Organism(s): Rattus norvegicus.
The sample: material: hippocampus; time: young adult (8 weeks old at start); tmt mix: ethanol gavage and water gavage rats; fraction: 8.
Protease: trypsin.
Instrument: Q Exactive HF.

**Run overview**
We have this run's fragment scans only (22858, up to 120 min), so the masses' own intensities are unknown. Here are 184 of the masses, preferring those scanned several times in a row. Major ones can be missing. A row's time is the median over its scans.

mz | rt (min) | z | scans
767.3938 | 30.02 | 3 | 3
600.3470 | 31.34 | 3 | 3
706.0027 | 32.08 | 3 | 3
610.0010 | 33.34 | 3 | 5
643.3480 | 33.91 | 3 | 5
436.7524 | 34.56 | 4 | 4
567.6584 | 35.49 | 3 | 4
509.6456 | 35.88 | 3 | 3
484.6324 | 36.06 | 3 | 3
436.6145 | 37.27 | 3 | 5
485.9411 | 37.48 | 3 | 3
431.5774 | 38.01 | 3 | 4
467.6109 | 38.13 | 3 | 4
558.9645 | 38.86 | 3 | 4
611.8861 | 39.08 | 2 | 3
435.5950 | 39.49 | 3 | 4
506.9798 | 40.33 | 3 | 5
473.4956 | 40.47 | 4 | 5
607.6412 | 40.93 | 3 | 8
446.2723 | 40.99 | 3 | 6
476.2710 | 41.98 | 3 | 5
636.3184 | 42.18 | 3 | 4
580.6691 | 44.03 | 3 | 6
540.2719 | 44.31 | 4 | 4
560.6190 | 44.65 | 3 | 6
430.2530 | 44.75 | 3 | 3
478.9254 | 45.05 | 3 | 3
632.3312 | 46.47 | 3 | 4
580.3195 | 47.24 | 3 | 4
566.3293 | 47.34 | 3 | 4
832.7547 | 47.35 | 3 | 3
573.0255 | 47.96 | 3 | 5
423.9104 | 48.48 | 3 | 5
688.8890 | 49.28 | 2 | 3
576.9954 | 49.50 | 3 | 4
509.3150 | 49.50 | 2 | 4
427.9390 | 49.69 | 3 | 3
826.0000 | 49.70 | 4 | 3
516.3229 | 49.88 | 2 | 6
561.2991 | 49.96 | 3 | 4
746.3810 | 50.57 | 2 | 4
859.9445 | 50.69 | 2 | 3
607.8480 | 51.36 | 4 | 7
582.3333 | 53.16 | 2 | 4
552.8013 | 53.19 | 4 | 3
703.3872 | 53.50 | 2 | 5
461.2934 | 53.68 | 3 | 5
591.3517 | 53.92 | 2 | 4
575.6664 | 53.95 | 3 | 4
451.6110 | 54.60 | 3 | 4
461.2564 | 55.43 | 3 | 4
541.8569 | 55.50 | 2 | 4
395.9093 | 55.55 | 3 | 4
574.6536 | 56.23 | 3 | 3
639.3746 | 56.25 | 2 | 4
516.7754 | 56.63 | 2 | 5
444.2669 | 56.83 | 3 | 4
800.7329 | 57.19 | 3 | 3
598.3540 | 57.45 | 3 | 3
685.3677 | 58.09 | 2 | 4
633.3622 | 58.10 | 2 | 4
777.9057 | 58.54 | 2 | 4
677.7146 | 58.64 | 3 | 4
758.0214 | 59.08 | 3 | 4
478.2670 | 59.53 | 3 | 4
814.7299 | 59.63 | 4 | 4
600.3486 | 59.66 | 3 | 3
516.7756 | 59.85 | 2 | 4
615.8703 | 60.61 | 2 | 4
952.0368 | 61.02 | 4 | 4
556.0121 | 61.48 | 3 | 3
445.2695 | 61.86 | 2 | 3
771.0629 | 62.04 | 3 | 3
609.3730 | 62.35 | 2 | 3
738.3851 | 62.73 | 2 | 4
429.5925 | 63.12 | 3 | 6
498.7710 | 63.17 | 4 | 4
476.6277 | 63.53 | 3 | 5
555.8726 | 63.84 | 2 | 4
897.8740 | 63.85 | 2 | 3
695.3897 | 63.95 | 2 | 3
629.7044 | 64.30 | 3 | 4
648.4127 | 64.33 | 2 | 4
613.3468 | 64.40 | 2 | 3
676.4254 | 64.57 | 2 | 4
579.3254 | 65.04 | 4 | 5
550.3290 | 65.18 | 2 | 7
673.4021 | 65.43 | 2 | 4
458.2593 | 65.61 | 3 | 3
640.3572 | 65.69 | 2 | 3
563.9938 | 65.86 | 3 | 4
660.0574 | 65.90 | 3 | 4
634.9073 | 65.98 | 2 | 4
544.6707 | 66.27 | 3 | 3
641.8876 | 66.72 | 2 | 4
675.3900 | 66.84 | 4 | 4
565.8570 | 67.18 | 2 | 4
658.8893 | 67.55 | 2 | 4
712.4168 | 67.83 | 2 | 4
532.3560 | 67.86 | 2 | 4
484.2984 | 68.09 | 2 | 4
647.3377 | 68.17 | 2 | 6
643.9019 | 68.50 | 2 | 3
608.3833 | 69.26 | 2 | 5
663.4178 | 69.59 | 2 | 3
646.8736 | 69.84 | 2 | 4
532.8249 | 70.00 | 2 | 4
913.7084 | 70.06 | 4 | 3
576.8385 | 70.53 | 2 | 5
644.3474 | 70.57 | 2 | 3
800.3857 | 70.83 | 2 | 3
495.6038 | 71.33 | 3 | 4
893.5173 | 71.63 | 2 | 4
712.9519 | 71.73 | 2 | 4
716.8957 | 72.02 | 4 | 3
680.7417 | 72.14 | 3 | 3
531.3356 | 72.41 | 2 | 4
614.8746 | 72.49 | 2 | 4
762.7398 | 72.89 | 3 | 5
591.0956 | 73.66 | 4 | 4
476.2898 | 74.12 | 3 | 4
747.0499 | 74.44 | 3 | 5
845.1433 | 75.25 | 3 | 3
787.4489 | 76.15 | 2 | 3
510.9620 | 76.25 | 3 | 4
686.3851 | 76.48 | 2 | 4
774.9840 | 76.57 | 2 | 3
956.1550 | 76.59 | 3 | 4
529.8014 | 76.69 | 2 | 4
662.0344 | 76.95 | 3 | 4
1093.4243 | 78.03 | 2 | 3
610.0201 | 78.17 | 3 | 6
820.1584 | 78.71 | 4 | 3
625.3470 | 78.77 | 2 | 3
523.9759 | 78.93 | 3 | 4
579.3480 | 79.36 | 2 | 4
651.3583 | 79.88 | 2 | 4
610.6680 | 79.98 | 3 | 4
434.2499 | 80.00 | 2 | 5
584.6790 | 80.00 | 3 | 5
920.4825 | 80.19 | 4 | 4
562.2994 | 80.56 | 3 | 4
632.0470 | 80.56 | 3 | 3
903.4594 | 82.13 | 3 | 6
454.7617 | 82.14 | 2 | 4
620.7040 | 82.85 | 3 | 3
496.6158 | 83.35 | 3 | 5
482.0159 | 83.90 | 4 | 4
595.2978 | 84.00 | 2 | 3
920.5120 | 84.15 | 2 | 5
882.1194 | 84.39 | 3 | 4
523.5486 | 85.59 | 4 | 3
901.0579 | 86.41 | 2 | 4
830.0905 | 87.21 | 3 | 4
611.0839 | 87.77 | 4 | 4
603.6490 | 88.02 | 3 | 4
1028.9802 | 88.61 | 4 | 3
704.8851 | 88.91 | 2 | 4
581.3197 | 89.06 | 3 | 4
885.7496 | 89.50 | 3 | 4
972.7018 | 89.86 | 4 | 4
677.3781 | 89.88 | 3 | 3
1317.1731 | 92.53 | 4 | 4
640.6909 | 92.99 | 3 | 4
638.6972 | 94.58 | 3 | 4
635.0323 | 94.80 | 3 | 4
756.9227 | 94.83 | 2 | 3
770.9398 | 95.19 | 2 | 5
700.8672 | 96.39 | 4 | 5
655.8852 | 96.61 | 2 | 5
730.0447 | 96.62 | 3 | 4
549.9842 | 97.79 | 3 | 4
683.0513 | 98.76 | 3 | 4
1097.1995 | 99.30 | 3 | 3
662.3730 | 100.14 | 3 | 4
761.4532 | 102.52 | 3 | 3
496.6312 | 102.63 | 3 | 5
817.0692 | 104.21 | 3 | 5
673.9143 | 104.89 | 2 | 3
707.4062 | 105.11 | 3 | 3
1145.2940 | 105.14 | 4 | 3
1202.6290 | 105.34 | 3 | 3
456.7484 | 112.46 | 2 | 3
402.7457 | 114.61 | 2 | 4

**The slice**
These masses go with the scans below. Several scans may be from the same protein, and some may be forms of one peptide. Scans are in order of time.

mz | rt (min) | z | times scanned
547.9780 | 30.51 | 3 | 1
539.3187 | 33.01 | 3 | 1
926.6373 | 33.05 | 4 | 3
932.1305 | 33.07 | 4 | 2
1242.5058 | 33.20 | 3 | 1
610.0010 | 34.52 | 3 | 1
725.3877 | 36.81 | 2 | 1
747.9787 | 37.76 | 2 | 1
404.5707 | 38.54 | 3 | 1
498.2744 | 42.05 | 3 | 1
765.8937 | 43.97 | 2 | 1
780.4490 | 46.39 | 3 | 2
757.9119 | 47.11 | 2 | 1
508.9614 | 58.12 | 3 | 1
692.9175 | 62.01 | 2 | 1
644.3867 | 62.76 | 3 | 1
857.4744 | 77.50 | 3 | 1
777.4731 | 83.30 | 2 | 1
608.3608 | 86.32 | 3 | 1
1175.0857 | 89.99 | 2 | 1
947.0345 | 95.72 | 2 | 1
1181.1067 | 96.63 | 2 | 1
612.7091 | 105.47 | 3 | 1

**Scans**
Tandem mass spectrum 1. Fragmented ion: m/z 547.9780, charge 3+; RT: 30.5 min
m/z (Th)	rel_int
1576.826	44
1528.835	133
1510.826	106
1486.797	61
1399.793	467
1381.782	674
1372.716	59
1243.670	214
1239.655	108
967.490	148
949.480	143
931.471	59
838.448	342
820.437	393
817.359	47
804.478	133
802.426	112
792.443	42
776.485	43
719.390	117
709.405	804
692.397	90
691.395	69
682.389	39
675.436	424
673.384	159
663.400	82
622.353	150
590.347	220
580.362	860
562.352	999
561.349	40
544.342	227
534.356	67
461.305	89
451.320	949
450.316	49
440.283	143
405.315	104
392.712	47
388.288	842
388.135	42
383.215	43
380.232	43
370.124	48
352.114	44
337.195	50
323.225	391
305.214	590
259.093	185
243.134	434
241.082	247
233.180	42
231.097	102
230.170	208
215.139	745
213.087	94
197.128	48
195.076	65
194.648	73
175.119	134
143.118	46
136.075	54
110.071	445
First choice: IEK(+304.21)EEEEK(+304.21)
How sure: 0.99
Other candidates: n/a
From: Golgi resident protein GCP60 (Acbd3, Q7TNY6)
Peaks accounted for: a2 (215.14), int EE-CO (231.10), int EE-H2O (241.08), b2 (243.13), int EE (259.09), whole tag (305.21), int EEE-H2O (370.12), int EEE (388.14), y1 (451.32), y2-H2O (562.35), y2 (580.36), b3 (675.44), y3-H2O (691.40), y3 (709.41), a4 (776.49), b4 (804.48), y4-H2O (820.44), y4 (838.45), y5-H2O (949.48), y5 (967.49), y6-H2O (1381.78), y6 (1399.79), y7-H2O (1510.83), y7 (1528.84)

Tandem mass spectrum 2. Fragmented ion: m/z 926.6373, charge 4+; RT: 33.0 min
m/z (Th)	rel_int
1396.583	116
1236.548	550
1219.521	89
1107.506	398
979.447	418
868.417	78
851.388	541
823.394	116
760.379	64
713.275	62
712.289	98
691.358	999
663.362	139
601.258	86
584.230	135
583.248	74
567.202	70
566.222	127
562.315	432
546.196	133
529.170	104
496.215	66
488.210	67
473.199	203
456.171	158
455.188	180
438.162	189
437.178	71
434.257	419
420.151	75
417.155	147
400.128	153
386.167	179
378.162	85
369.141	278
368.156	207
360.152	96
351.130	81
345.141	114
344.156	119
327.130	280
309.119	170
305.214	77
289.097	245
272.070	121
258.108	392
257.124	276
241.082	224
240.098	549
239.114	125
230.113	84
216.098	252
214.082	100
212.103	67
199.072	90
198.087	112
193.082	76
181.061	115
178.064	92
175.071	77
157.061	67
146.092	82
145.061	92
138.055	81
First choice: (+304.21)-EQEC(+57.02)QQEC(+57.02)QQESQQESQQESQQEQQGSS
How sure: 0.90
Other candidates: n/a
From: Protein S100-A16 (S100a16, A6J6N9)
Peaks accounted for: y2-H2O (175.07), y2 (193.08), whole tag (305.21), int QES-H2O (327.13), int SQQ (344.16), int QES (345.14), y4-H2O (360.15), int QQE-H2O (368.16), y4 (378.16), int QQE (386.17), int C(+57.02)QQ (417.16), b1 (434.26), int QQES (473.20), y5-H2O (488.21), int QEC(+57.02)Q (546.20), b2 (562.32), a3 (663.36), b3 (691.36), a4 (823.39), b4 (851.39), b5 (979.45), b6 (1107.51), b7-NH3 (1219.52), b7 (1236.55), b8 (1396.58)

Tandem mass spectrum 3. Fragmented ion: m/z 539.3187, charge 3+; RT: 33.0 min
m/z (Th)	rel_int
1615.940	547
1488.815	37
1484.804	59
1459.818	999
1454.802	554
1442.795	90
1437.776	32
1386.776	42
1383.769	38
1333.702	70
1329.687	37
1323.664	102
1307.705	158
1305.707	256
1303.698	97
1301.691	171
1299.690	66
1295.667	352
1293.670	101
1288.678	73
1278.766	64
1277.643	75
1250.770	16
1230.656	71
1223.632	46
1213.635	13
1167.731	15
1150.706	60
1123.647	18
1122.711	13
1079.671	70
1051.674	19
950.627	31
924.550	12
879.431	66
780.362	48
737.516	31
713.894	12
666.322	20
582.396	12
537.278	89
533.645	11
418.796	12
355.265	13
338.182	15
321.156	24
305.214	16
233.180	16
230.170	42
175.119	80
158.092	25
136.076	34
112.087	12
First choice: (+304.21)-K(+304.21)VNEAQYR
How sure: 0.90
Other candidates: n/a
From: cGMP-dependent 3',5'-cyclic phosphodiesterase (Pde2a, Q01062)
Peaks accounted for: immonium R-NH3 (112.09), immonium Y (136.08), y1-NH3 (158.09), y1 (175.12), whole tag (305.21), y2-NH3 (321.16), y2 (338.18), b2++ (418.80), precursor-NH3+++ (533.65), y4 (537.28), y5 (666.32), b1 (737.52), y6 (780.36), y7 (879.43), b3 (950.63), a4 (1051.67), b4 (1079.67), a5 (1122.71), b5 (1150.71), a6 (1250.77), b6 (1278.77), precursor (1615.94)

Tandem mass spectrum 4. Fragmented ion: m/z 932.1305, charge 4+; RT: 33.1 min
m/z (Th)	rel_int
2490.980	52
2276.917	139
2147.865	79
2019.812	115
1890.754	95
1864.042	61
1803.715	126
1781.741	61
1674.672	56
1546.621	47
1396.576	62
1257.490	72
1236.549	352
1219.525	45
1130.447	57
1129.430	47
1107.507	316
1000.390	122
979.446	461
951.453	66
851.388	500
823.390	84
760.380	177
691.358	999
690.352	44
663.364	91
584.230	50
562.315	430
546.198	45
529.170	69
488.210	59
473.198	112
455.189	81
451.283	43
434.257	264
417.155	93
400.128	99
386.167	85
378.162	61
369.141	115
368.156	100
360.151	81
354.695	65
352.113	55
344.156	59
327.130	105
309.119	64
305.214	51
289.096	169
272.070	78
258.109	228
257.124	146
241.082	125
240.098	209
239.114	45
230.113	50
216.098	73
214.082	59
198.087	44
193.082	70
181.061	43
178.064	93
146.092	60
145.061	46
Against scan 2, this peptide measures about 21.97 Da heavier. Shared peaks include that scan's b3, b4, b5, b6, b7, b8, y2 and y4.
First choice: (+304.21)-EQEC(+57.02)QQEC(+57.02)QQESQQESQQESQQEQQGSS with a sodium ion in place of a proton (+21.982 Da); the site is not settled
How sure: 0.90
Other candidates: n/a
From: Protein S100-A16 (S100a16, A6J6N9)
Peaks accounted for: int GS (145.06), y2 (193.08), int SQ-H2O (198.09), int SQ (216.10), int QE-CO (230.11), int QE-H2O (240.10), int QQ (257.12), int QE (258.11), int C(+57.02)Q (289.10), whole tag (305.21), int SQQ (344.16), y4-H2O (360.15), int QQE-H2O (368.16), y4 (378.16), int QQE (386.17), int C(+57.02)QQ (417.16), b1 (434.26), int QQES (473.20), y5-H2O (488.21), int QEC(+57.02)Q (546.20), b2 (562.32), a3 (663.36), b3 (691.36), a4 (823.39), b4 (851.39), a5 (951.45), b5 (979.45), y9 (1000.39), b6 (1107.51), y10 (1129.43), b7-NH3 (1219.53), b7 (1236.55), y11 (1257.49), b8 (1396.58), b11 (1781.74)

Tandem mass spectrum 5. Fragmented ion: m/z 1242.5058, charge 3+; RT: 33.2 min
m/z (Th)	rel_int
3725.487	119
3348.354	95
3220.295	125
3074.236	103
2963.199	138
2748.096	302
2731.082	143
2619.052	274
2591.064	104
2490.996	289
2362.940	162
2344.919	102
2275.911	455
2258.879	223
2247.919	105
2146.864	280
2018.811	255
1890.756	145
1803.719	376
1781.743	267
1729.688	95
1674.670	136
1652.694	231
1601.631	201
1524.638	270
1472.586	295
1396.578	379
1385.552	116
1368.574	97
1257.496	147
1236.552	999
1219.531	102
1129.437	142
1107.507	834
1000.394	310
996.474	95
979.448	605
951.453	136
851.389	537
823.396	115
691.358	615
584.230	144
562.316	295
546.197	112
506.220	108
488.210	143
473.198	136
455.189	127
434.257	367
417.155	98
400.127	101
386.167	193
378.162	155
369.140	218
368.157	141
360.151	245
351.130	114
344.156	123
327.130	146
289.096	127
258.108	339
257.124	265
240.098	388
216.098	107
The same neutral mass as scan 4, in a different charge state and at about the same time. A modification may sit on another residue here, which would move the fragments between the two sites. Shared peaks include scan 4's b2, b3, b4, b5, b6, b7, b8 and y4.
First choice: (+304.21)-EQEC(+57.02)QQEC(+57.02)QQESQQESQQESQQEQQGSS plus a sodium ion in place of a proton (+21.982 Da), site not determined
How sure: 0.90
Other candidates: n/a
From: Protein S100-A16 (S100a16, A6J6N9)
Peaks accounted for: int SQ (216.10), int QE-H2O (240.10), int QQ (257.12), int QE (258.11), int C(+57.02)Q (289.10), int SQQ (344.16), y4-H2O (360.15), int QQE-H2O (368.16), y4 (378.16), int QQE (386.17), int C(+57.02)QQ (417.16), b1 (434.26), int SQQE (473.20), y5-H2O (488.21), y5 (506.22), int QEC(+57.02)Q (546.20), b2 (562.32), b3 (691.36), a4 (823.40), b4 (851.39), a5 (951.45), b5 (979.45), b6 (1107.51), b7-NH3 (1219.53), b7 (1236.55), b8 (1396.58), b9 (1524.64), b10 (1652.69), b11 (1803.72), b12 (1890.76), b13 (2018.81), b14 (2146.86), a15 (2247.92), b15-NH3 (2258.88), b15 (2275.91), b16-H2O (2344.92), b16 (2362.94), b17 (2491.00), a18 (2591.06), b18 (2619.05), b19-NH3 (2731.08), b19 (2748.10), b21 (2963.20), b22-NH3 (3074.24), b23 (3220.30), b24 (3348.35), precursor (3725.49)

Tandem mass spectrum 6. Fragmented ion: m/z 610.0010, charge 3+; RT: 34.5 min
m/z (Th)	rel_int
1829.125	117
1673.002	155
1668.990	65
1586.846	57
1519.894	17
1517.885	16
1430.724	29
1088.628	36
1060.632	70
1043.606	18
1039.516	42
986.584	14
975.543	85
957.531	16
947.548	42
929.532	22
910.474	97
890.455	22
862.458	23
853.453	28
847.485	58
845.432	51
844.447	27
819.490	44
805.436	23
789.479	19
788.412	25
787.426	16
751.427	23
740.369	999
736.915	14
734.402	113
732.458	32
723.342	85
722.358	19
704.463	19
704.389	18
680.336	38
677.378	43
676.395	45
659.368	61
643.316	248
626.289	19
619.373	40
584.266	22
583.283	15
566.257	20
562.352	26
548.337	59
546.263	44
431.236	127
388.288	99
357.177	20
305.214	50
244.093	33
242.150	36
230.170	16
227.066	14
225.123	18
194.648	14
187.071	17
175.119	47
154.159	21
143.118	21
First choice: unassigned

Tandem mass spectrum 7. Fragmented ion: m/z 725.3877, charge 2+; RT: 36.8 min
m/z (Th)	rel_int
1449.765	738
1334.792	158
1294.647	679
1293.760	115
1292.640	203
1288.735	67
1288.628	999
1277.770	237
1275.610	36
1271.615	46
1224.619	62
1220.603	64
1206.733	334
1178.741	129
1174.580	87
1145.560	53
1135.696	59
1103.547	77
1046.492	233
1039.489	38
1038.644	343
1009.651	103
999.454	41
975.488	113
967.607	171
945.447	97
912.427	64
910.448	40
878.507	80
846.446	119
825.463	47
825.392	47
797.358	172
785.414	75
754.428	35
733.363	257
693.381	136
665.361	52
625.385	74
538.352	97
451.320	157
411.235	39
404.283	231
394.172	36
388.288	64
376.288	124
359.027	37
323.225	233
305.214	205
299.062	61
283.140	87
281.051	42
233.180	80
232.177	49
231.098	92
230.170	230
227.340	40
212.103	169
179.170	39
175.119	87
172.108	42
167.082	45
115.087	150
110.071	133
First choice: (+304.21)-VTC(+57.02)C(+57.02)SSK(+304.21)
How sure: 0.90
Other candidates: n/a
From: GPRIN family member 3 (Gprin3, A0ABK0LZG4)
Peaks accounted for: whole tag (305.21), a1 (376.29), b1 (404.28), y1 (451.32), y2 (538.35), y3 (625.39), b3 (665.36), y4 (785.41), b4 (825.39), b5 (912.43), y5 (945.45), b6 (999.45), y6 (1046.49), precursor (1449.77)

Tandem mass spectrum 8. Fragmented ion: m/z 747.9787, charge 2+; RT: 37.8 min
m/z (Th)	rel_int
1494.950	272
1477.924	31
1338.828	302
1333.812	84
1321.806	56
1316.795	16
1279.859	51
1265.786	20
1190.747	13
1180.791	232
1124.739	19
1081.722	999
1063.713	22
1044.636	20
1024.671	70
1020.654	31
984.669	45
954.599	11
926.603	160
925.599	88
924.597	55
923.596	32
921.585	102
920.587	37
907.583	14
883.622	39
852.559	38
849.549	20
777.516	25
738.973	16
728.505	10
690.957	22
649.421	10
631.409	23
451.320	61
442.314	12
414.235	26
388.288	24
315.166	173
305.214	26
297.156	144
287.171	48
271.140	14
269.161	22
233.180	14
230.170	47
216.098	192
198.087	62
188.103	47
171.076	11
First choice: NTVVPTK(+304.21)K(+304.21)
How sure: 0.99
Other candidates: n/a
From: Endoplasmic reticulum chaperone BiP (Hspa5, P06761)
Peaks accounted for: a2 (188.10), b2-H2O (198.09), b2 (216.10), a3 (287.17), b3-H2O (297.16), whole tag (305.21), b3 (315.17), b4 (414.24), y1 (451.32), int PTK(+304.21) (631.41), y7++ (690.96), precursor-H2O++ (738.97), y2 (883.62), y3 (984.67), b7 (1044.64), y4-H2O (1063.71), y4 (1081.72), y5 (1180.79), y6 (1279.86), precursor (1494.95)

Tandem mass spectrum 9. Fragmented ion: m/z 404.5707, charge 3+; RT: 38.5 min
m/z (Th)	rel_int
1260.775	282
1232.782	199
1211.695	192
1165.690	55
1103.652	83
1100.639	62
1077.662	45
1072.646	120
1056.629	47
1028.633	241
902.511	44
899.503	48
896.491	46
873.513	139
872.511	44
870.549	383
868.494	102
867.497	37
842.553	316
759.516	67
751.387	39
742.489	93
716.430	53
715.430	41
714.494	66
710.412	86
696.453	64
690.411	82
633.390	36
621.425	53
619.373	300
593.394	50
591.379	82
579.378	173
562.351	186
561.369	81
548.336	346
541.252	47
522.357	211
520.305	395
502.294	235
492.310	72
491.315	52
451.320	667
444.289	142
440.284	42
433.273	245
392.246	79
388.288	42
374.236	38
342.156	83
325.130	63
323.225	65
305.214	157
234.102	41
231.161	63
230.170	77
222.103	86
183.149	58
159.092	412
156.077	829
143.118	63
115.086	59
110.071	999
First choice: (+304.21)-RPIAQWH
How sure: 0.95
Other candidates: n/a
From: Synaptotagmin-1 (Syt1, P21707) (or a close relative)
Peaks accounted for: immonium H (110.07), y1 (156.08), immonium W (159.09), b1++ (231.16), whole tag (305.21), y2 (342.16), b6-NH3++ (520.31), y4 (541.25), a4 (714.49), b4 (742.49), y6 (751.39), a5 (842.55), b5 (870.55), a6 (1028.63), b6 (1056.63), precursor (1211.70)

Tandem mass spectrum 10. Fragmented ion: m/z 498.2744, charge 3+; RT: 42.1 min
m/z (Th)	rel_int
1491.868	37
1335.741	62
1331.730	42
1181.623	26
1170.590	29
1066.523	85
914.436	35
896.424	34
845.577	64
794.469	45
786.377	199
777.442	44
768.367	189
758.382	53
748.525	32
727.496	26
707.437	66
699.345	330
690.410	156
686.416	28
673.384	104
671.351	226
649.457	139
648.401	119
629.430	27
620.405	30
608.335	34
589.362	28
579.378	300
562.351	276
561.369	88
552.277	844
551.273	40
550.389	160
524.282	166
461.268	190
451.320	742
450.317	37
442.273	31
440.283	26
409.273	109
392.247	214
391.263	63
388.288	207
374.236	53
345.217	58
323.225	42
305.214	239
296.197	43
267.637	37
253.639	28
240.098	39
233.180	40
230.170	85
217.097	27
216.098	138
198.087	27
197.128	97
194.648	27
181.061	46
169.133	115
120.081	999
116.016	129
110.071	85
First choice: (+304.21)-SC(+57.02)FSQQK(+304.21)
How sure: 0.99
Other candidates: n/a
From: Dystrobrevin, alpha (Dtna, A0A8I6AQU5)
Peaks accounted for: immonium F (120.08), int SQ-H2O (198.09), int SQ (216.10), whole tag (305.21), b1 (392.25), y1 (451.32), a2 (524.28), b2 (552.28), y2-H2O (561.37), y2-NH3 (562.35), y2 (579.38), a3 (671.35), y3-NH3 (690.41), b3 (699.35), y3 (707.44), a4 (758.38), b4-H2O (768.37), y4-NH3 (777.44), b4 (786.38), y4 (794.47), b5-H2O (896.42), b5 (914.44)

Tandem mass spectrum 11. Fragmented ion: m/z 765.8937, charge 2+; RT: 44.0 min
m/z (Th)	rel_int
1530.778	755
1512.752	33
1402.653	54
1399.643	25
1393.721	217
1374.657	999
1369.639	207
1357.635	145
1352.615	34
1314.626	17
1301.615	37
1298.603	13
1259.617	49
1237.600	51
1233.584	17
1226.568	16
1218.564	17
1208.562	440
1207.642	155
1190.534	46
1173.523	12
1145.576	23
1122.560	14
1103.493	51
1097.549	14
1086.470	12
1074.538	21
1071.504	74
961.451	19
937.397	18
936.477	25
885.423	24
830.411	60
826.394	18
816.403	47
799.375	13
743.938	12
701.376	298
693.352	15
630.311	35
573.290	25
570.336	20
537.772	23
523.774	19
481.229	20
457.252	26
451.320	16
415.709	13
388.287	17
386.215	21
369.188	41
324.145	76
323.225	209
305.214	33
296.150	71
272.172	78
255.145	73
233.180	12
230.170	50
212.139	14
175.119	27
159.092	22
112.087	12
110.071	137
First choice: (+304.21)-HWSDMLANPR
How sure: 0.99
Other candidates: n/a
From: Synaptotagmin-1 (Syt1, P21707) (or a close relative)
Peaks accounted for: immonium H (110.07), immonium R-NH3 (112.09), immonium W (159.09), y1 (175.12), y2-NH3 (255.15), y2 (272.17), whole tag (305.21), y3-NH3 (369.19), y3 (386.22), y4 (457.25), b5++ (481.23), b6++ (537.77), y5 (570.34), b7++ (573.29), b8++ (630.31), y6 (701.38), y7-NH3 (799.38), y7 (816.40), b4 (830.41), y8-H2O (885.42), b5 (961.45), y9-H2O (1071.50), b6 (1074.54), b7 (1145.58), b8 (1259.62), precursor (1530.78)

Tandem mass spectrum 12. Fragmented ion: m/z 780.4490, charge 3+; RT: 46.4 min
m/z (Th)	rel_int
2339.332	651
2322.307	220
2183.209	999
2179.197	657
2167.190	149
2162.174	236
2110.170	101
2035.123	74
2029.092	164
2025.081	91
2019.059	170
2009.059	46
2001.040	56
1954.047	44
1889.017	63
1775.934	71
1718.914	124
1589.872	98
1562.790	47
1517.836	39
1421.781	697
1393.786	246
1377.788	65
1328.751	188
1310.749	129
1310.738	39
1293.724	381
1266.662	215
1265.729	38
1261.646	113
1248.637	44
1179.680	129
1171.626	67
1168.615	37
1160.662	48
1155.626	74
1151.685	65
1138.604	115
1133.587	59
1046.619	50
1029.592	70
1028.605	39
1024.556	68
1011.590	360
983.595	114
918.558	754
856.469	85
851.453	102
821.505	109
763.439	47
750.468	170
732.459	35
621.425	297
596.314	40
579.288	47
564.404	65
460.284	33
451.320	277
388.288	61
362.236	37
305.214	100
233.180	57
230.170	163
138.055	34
First choice: (+304.21)-GGC(+57.02)K(+304.21)PANQPAEGLK(+304.21)
How sure: 0.99
Other candidates: n/a
From: GPRIN family member 3 (Gprin3, A0ABK0LZG4)
Peaks accounted for: whole tag (305.21), b1 (362.24), y1 (451.32), y2 (564.40), b3 (579.29), y3 (621.43), y4-H2O (732.46), y4 (750.47), y5 (821.51), b11-NH3++ (851.45), y6 (918.56), a4 (983.60), b4 (1011.59), y7-H2O (1028.61), y7-NH3 (1029.59), y7 (1046.62), a6 (1151.69), y8 (1160.66), b6 (1179.68), a7 (1265.73), b7 (1293.72), y10-H2O (1310.74), y10 (1328.75), a8 (1393.79), b8 (1421.78), b10 (1589.87), b11 (1718.91), b12 (1775.93), b13 (1889.02), precursor (2339.33)

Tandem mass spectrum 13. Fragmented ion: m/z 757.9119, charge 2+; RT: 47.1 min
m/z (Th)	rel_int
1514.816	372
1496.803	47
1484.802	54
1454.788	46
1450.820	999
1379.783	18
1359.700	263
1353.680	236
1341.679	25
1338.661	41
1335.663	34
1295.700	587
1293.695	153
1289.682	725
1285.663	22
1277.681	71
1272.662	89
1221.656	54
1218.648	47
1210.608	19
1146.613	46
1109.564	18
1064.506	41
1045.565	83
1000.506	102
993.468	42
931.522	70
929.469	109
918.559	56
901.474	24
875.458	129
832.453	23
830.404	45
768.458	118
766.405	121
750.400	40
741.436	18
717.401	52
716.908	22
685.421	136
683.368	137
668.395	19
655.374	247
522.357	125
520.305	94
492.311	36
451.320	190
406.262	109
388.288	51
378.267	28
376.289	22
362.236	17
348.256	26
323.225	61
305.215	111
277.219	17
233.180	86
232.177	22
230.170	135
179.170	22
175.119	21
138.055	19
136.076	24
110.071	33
First choice: (+304.21)-TNYM(+15.99)YAK(+304.21)
How sure: 0.99
Other candidates: n/a
From: Neuronal pentraxin-1 (Nptx1, P47971)
Peaks accounted for: immonium Y (136.08), whole tag (305.22), a1 (378.27), b1 (406.26), y1 (451.32), a2 (492.31), b2 (520.31), y2 (522.36), a3 (655.37), y3-NH3 (668.40), b3 (683.37), y3 (685.42), b4-CH4SO (766.41), y4-CH4SO (768.46), b4 (830.40), y4 (832.45), b5-CH4SO (929.47), y5-CH4SO (931.52), b5 (993.47), b6-CH4SO (1000.51), y6-CH4SO (1045.57), b6 (1064.51), y6 (1109.56), precursor (1514.82)

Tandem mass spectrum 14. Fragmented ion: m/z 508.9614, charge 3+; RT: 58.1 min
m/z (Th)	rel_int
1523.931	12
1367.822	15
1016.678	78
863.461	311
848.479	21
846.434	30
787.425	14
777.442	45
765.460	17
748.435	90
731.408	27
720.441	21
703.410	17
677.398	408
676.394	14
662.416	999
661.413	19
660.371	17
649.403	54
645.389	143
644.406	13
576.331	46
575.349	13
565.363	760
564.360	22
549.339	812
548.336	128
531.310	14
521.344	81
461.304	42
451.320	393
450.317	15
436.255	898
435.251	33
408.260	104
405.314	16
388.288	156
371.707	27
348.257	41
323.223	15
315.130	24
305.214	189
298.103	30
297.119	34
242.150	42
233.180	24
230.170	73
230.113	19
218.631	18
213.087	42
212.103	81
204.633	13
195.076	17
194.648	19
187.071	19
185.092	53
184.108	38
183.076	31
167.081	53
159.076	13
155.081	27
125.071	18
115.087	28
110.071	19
First choice: (+304.21)-MLQADPNK(+304.21)
How sure: 0.99
Other candidates: n/a
From: RNA-splicing ligase RtcB homolog (Rtcb, Q6AYT3)
Peaks accounted for: int AD-CO (159.08), int PN-CO (184.11), int DP-CO (185.09), int AD (187.07), int PN (212.10), int DP (213.09), int LQ (242.15), whole tag (305.21), int QAD (315.13), a1 (408.26), b1 (436.26), y1 (451.32), a2 (521.34), y2-NH3 (548.34), b2 (549.34), y2 (565.36), y3-H2O (644.41), y3-NH3 (645.39), a3 (649.40), b3-NH3 (660.37), y3 (662.42), b3 (677.40), a4 (720.44), b4-NH3 (731.41), b4 (748.44), y4 (777.44), b5-NH3 (846.43), y5 (848.48), b5 (863.46)

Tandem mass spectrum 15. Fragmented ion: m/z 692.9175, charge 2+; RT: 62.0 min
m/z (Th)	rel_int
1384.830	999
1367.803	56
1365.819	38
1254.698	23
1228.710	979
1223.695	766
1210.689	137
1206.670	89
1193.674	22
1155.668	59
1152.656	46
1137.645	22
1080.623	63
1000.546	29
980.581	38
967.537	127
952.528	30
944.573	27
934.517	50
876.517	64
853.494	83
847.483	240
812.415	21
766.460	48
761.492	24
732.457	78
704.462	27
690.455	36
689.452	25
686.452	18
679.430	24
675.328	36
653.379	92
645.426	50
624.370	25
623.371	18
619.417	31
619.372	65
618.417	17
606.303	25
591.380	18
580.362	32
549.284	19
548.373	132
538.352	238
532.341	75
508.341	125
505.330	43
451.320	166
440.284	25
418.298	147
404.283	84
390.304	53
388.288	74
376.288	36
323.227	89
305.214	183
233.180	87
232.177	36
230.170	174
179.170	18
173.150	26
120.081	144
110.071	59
First choice: (+304.21)-LNSLDSK(+304.21)
How sure: 0.99
Other candidates: n/a
From: Leucine-rich repeat transmembrane neuronal protein 2 (Lrrtm2, D4A7P2)
Peaks accounted for: whole tag (305.21), a1 (390.30), b1 (418.30), y1 (451.32), b2 (532.34), y2 (538.35), a3 (591.38), b3 (619.37), y3 (653.38), a4 (704.46), b4 (732.46), y4 (766.46), b5 (847.48), y5 (853.49), b6 (934.52), y6 (967.54), precursor (1384.83)

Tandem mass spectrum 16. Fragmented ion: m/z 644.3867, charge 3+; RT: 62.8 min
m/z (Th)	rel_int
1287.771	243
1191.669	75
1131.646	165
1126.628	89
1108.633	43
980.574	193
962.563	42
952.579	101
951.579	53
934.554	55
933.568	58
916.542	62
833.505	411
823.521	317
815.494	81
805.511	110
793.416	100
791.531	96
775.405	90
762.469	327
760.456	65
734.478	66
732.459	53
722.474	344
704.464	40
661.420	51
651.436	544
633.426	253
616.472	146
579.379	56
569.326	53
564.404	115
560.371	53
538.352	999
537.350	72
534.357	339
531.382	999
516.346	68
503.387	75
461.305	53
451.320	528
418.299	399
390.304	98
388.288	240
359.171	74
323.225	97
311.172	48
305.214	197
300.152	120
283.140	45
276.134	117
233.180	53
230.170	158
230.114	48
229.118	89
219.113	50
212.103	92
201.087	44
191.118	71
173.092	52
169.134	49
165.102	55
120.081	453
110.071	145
First choice: TK(+304.21)VEAFQTAISK(+304.21)
How sure: 0.99
Other candidates: n/a
From: Proteasome activator complex subunit 2 (Psme2, Q63798)
Peaks accounted for: immonium F (120.08), int TA (173.09), int AF-CO (191.12), int EA (201.09), int QT-H2O (212.10), int AF (219.11), int VE (229.12), int QT (230.11), int FQ (276.13), whole tag (305.21), y1 (451.32), b2-H2O (516.35), b2 (534.36), y2 (538.35), b3 (633.43), y3 (651.44), int K(+304.21)VE (661.42), y4-H2O (704.46), y4 (722.47), int K(+304.21)VEA (732.46), a4 (734.48), b4 (762.47), y5-H2O (805.51), b5-H2O (815.49), y5 (823.52), b5 (833.51), y6-H2O (933.57), y6-NH3 (934.55), y6 (951.58), a6 (952.58), b6-H2O (962.56), b6 (980.57), b7 (1108.63), b8-H2O (1191.67)

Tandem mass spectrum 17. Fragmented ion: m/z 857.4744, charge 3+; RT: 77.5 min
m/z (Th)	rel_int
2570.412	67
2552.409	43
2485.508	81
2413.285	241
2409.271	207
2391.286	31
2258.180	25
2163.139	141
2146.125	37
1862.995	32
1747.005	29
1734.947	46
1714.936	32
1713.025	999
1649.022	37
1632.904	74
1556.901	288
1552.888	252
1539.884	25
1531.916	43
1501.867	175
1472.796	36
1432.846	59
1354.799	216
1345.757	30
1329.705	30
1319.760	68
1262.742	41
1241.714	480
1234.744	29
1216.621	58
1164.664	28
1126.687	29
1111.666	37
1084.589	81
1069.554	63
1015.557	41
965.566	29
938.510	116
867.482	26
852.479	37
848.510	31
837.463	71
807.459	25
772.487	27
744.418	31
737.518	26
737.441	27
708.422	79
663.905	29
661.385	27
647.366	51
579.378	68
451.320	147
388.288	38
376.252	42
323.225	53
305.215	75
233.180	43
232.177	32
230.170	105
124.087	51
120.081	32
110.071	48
First choice: (+304.21)-K(+304.21)FGGQDIFMTEEQK(+304.21)
How sure: 0.99
Other candidates: n/a
From: Sodium channel protein type 2 subunit alpha (Scn2a, P04775) (or a close relative)
Peaks accounted for: immonium F (120.08), whole tag (305.22), y1 (451.32), y2 (579.38), y3 (708.42), b1 (737.52), y4 (837.46), b10++ (867.48), y5 (938.51), y6 (1069.55), b5 (1126.69), y7 (1216.62), b6 (1241.71), y8 (1329.71), b7 (1354.80), b8 (1501.87), b9 (1632.90), b11 (1863.00), precursor (2570.41)

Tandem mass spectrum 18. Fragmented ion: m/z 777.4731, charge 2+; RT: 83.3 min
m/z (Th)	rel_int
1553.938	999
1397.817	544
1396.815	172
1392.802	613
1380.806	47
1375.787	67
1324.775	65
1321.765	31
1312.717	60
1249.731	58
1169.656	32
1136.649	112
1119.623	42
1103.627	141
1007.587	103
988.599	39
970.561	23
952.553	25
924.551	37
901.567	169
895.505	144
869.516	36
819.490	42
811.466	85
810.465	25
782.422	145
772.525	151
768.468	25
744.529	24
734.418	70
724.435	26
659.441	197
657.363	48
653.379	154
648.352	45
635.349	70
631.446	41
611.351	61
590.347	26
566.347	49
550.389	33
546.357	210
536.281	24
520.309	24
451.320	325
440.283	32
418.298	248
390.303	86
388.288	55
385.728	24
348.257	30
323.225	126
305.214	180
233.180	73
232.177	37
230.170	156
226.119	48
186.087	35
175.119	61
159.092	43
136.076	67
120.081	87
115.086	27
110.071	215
First choice: (+304.21)-LQLLESDK(+304.21)
How sure: 0.99
Other candidates: n/a
From: Poly [ADP-ribose] polymerase 1 (Parp1, P27008)
Peaks accounted for: whole tag (305.21), a1 (390.30), b1 (418.30), y1 (451.32), b2 (546.36), y2 (566.35), a3 (631.45), y3 (653.38), b3 (659.44), a4 (744.53), precursor-H2O++ (768.47), b4 (772.53), y4 (782.42), y5 (895.51), b5 (901.57), b6 (988.60), b7 (1103.63), y7-NH3 (1119.62), y7 (1136.65), precursor (1553.94)

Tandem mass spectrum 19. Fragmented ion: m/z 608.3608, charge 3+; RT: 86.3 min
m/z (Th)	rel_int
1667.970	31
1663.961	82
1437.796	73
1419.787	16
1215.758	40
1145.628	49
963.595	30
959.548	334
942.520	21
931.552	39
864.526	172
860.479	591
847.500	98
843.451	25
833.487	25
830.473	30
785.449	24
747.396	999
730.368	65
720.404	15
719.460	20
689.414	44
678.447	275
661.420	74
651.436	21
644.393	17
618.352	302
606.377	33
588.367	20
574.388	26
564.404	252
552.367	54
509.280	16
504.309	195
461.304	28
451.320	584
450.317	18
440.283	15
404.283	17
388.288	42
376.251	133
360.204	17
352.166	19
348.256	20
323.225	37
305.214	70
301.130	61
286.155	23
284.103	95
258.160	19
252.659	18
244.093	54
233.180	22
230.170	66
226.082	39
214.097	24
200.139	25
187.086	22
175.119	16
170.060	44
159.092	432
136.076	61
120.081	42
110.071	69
First choice: (+304.21)-AQNELVWNIK(+304.21)
How sure: 0.99
Other candidates: n/a
From: Poly [ADP-ribose] polymerase 1 (Parp1, P27008)
Peaks accounted for: immonium W (159.09), int NE-H2O (226.08), int NE (244.09), int VW-CO (258.16), int VW (286.16), int WN (301.13), whole tag (305.21), a1 (348.26), b1 (376.25), y1 (451.32), b2 (504.31), y2 (564.40), b3 (618.35), y3-NH3 (661.42), y3 (678.45), b4-NH3 (730.37), b4 (747.40), b5-NH3 (843.45), y4-NH3 (847.50), b5 (860.48), y4 (864.53), a6 (931.55), b6-NH3 (942.52), b6 (959.55), y5 (963.60), b7 (1145.63)

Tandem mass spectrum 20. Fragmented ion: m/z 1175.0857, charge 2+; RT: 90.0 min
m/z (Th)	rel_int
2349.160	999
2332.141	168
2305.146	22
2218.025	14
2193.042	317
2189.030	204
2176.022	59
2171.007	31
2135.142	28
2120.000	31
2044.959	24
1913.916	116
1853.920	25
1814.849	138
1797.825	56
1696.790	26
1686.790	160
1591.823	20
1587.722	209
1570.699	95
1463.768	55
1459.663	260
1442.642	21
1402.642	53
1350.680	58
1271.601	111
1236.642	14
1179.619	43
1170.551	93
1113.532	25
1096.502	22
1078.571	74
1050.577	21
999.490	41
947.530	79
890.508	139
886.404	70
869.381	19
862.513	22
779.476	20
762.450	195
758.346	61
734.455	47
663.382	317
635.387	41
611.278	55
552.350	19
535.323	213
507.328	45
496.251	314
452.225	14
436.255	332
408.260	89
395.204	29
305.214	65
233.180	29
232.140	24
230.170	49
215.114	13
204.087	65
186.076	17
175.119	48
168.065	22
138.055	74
First choice: (+304.21)-MVQVQGMTGNIQFDTYGR
How sure: 0.99
Other candidates: n/a
From: Glutamate receptor 3 (Gria3, P19492)
Peaks accounted for: y1 (175.12), y2-NH3 (215.11), y2 (232.14), whole tag (305.21), y3 (395.20), a1 (408.26), b1 (436.26), y4 (496.25), a2 (507.33), b2 (535.32), y5 (611.28), a3 (635.39), b3 (663.38), a4 (734.46), y6 (758.35), b4 (762.45), a5 (862.51), y7-NH3 (869.38), y7 (886.40), b5 (890.51), b6 (947.53), y8 (999.49), a7 (1050.58), b7 (1078.57), y9-NH3 (1096.50), y9 (1113.53), y10 (1170.55), b8 (1179.62), b9 (1236.64), y11 (1271.60), b10 (1350.68), y12 (1402.64), y13-NH3 (1442.64), y13 (1459.66), b11 (1463.77), y14-NH3 (1570.70), y14 (1587.72), b12 (1591.82), y15 (1686.79), y16-NH3 (1797.83), y16 (1814.85), b14 (1853.92), y17 (1913.92), precursor (2349.16)

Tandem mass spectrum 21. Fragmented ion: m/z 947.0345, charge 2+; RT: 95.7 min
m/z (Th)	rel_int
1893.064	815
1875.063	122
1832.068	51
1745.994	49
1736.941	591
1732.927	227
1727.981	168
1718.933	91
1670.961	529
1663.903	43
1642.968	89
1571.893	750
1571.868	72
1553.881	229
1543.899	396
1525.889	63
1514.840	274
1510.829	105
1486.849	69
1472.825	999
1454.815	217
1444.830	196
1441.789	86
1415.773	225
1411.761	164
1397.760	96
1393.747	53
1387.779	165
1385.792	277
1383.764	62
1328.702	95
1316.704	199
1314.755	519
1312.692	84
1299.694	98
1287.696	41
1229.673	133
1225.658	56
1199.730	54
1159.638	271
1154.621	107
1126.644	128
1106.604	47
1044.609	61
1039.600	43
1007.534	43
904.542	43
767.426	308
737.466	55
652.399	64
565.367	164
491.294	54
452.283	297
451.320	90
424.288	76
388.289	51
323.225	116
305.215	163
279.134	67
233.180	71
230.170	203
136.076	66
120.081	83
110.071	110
First choice: (+304.21)-FISDK(+304.21)DASVVGF
How sure: 0.99
Other candidates: n/a
From: Protein disulfide-isomerase A3 (Pdia3, P11598)
Peaks accounted for: immonium F (120.08), whole tag (305.22), a1 (424.29), b1 (452.28), b2 (565.37), b3 (652.40), b4 (767.43), y8 (1126.64), b5 (1199.73), b6 (1314.76), y10 (1328.70), b7 (1385.79), y11 (1441.79), a8 (1444.83), b8-H2O (1454.82), b8 (1472.83), a9 (1543.90), b9-H2O (1553.88), b9 (1571.89), a10 (1642.97), b10 (1670.96), b11 (1727.98), precursor (1893.06)

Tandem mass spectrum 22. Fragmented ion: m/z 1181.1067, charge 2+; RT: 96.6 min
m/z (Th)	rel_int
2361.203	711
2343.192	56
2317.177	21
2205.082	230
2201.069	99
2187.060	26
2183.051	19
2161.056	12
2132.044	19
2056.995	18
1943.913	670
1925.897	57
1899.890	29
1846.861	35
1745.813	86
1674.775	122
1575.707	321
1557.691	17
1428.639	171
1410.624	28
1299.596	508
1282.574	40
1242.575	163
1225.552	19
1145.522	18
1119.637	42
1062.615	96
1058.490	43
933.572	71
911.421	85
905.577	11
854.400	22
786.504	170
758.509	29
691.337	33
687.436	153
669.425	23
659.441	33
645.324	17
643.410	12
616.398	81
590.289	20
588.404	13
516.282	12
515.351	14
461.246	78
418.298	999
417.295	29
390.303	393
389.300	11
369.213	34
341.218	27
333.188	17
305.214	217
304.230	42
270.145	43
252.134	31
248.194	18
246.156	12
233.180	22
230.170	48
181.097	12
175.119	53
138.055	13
First choice: (+304.21)-LPTAVFEGPSFGYTEQSAR
How sure: 0.99
Other candidates: n/a
From: Dystrobrevin, alpha (Dtna, A0A8I6AQU5)
Peaks accounted for: y1 (175.12), y2 (246.16), int PTA-H2O (252.13), int PTA (270.15), whole tag (305.21), y3 (333.19), int PTAV (369.21), a1 (390.30), b1 (418.30), y4 (461.25), b2 (515.35), int PTAVF (516.28), a3 (588.40), y5 (590.29), b3 (616.40), int PTAVFE (645.32), a4 (659.44), b4-H2O (669.43), b4 (687.44), y6 (691.34), a5 (758.51), b5 (786.50), y7 (854.40), a6 (905.58), y8 (911.42), b6 (933.57), y9 (1058.49), b7 (1062.62), b8 (1119.64), y10 (1145.52), y11-NH3 (1225.55), y11 (1242.58), y12-NH3 (1282.57), y12 (1299.60), y13-H2O (1410.62), y13 (1428.64), y14-H2O (1557.69), y14 (1575.71), y15 (1674.78), y16 (1745.81), y17 (1846.86), y18-H2O (1925.90), y18 (1943.91), precursor (2361.20)

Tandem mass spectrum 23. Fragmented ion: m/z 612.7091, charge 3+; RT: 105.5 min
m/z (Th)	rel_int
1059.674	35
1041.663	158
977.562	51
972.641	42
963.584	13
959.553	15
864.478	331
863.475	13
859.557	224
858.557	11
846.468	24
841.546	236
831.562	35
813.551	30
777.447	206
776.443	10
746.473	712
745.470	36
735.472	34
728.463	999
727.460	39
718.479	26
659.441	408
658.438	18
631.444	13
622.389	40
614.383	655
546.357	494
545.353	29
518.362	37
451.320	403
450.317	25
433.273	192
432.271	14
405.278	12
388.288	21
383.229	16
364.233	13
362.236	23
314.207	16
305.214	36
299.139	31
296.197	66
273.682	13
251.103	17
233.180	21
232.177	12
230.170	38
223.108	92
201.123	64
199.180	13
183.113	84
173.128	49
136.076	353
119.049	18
First choice: (+304.21)-GAILSLLSYYK(+304.21)
How sure: 0.99
Other candidates: n/a
From: Glutamate receptor 3 (Gria3, P19492)
Peaks accounted for: immonium Y (136.08), int LS-CO (173.13), int LS-H2O (183.11), int LS (201.12), int SY-CO (223.11), int SY (251.10), int ILS-H2O (296.20), whole tag (305.21), int ILS (314.21), b1 (362.24), a2 (405.28), b2 (433.27), y1 (451.32), a3 (518.36), b3 (546.36), y2 (614.38), a4 (631.44), b4 (659.44), a5 (718.48), b5-H2O (728.46), b5 (746.47), y3 (777.45), a6 (831.56), b6-H2O (841.55), y4-H2O (846.47), b6 (859.56), y4 (864.48), y5-H2O (959.55), b7 (972.64), y5 (977.56), b8-H2O (1041.66), b8 (1059.67)

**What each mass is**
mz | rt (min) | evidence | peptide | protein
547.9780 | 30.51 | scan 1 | IEK(+304.21)EEEEK(+304.21) | Acbd3
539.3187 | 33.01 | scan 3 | (+304.21)-K(+304.21)VNEAQYR | Pde2a
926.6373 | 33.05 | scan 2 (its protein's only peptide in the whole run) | (+304.21)-EQEC(+57.02)QQEC(+57.02)QQESQQESQQESQQEQQGSS | S100a16 (rests on one peptide)
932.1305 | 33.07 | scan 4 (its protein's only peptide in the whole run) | (+304.21)-EQEC(+57.02)QQEC(+57.02)QQESQQESQQESQQEQQGSS + a sodium ion in place of a proton (+21.982 Da) (site open) | S100a16 (rests on one peptide)
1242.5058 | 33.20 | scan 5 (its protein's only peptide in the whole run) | (+304.21)-EQEC(+57.02)QQEC(+57.02)QQESQQESQQESQQEQQGSS and a sodium ion in place of a proton (+21.982 Da), position not fixed by the fragments | S100a16 (rests on one peptide)
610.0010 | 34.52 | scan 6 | unknown | -
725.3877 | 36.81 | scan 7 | (+304.21)-VTC(+57.02)C(+57.02)SSK(+304.21) | Gprin3
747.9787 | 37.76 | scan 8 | NTVVPTK(+304.21)K(+304.21) | Hspa5
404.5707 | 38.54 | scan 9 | (+304.21)-RPIAQWH | Syt1 (or a close relative)
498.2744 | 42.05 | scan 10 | (+304.21)-SC(+57.02)FSQQK(+304.21) | Dtna
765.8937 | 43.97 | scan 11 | (+304.21)-HWSDMLANPR | Syt1 (or a close relative)
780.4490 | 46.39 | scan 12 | (+304.21)-GGC(+57.02)K(+304.21)PANQPAEGLK(+304.21) | Gprin3
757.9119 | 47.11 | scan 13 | (+304.21)-TNYM(+15.99)YAK(+304.21) | Nptx1
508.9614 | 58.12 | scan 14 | (+304.21)-MLQADPNK(+304.21) | Rtcb
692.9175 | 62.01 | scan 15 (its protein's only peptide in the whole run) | (+304.21)-LNSLDSK(+304.21) | Lrrtm2 (rests on one peptide)
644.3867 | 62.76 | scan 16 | TK(+304.21)VEAFQTAISK(+304.21) | Psme2
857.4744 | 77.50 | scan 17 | (+304.21)-K(+304.21)FGGQDIFMTEEQK(+304.21) | Scn2a (or a close relative)
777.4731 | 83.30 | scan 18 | (+304.21)-LQLLESDK(+304.21) | Parp1
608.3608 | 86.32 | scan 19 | (+304.21)-AQNELVWNIK(+304.21) | Parp1
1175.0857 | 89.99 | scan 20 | (+304.21)-MVQVQGMTGNIQFDTYGR | Gria3
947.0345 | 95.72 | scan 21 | (+304.21)-FISDK(+304.21)DASVVGF | Pdia3
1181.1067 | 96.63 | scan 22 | (+304.21)-LPTAVFEGPSFGYTEQSAR | Dtna
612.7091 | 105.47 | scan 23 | (+304.21)-GAILSLLSYYK(+304.21) | Gria3

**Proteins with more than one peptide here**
- Scans 7 and 12: 2 peptides of GPRIN family member 3 (Gprin3, A0ABK0LZG4). These scans cover residues 224-230 and 454-467 of its 812 residues.
- Scans 9 and 11: 2 peptides of Synaptotagmin-1 (Syt1, P21707). These scans cover residues 389-405 of its 421 residues. Each could also come from a close relative.
- Scans 10 and 22: 2 peptides of Dystrobrevin, alpha (Dtna, A0A8I6AQU5). These scans cover residues 177-202 of its 780 residues.
- Scans 18 and 19: 2 peptides of Poly [ADP-ribose] polymerase 1 (Parp1, P27008). These scans cover residues 241-250 and 572-579 of its 1014 residues.
- Scans 20 and 23: 2 peptides of Glutamate receptor 3 (Gria3, P19492). These scans cover residues 141-151 and 354-371 of its 888 residues.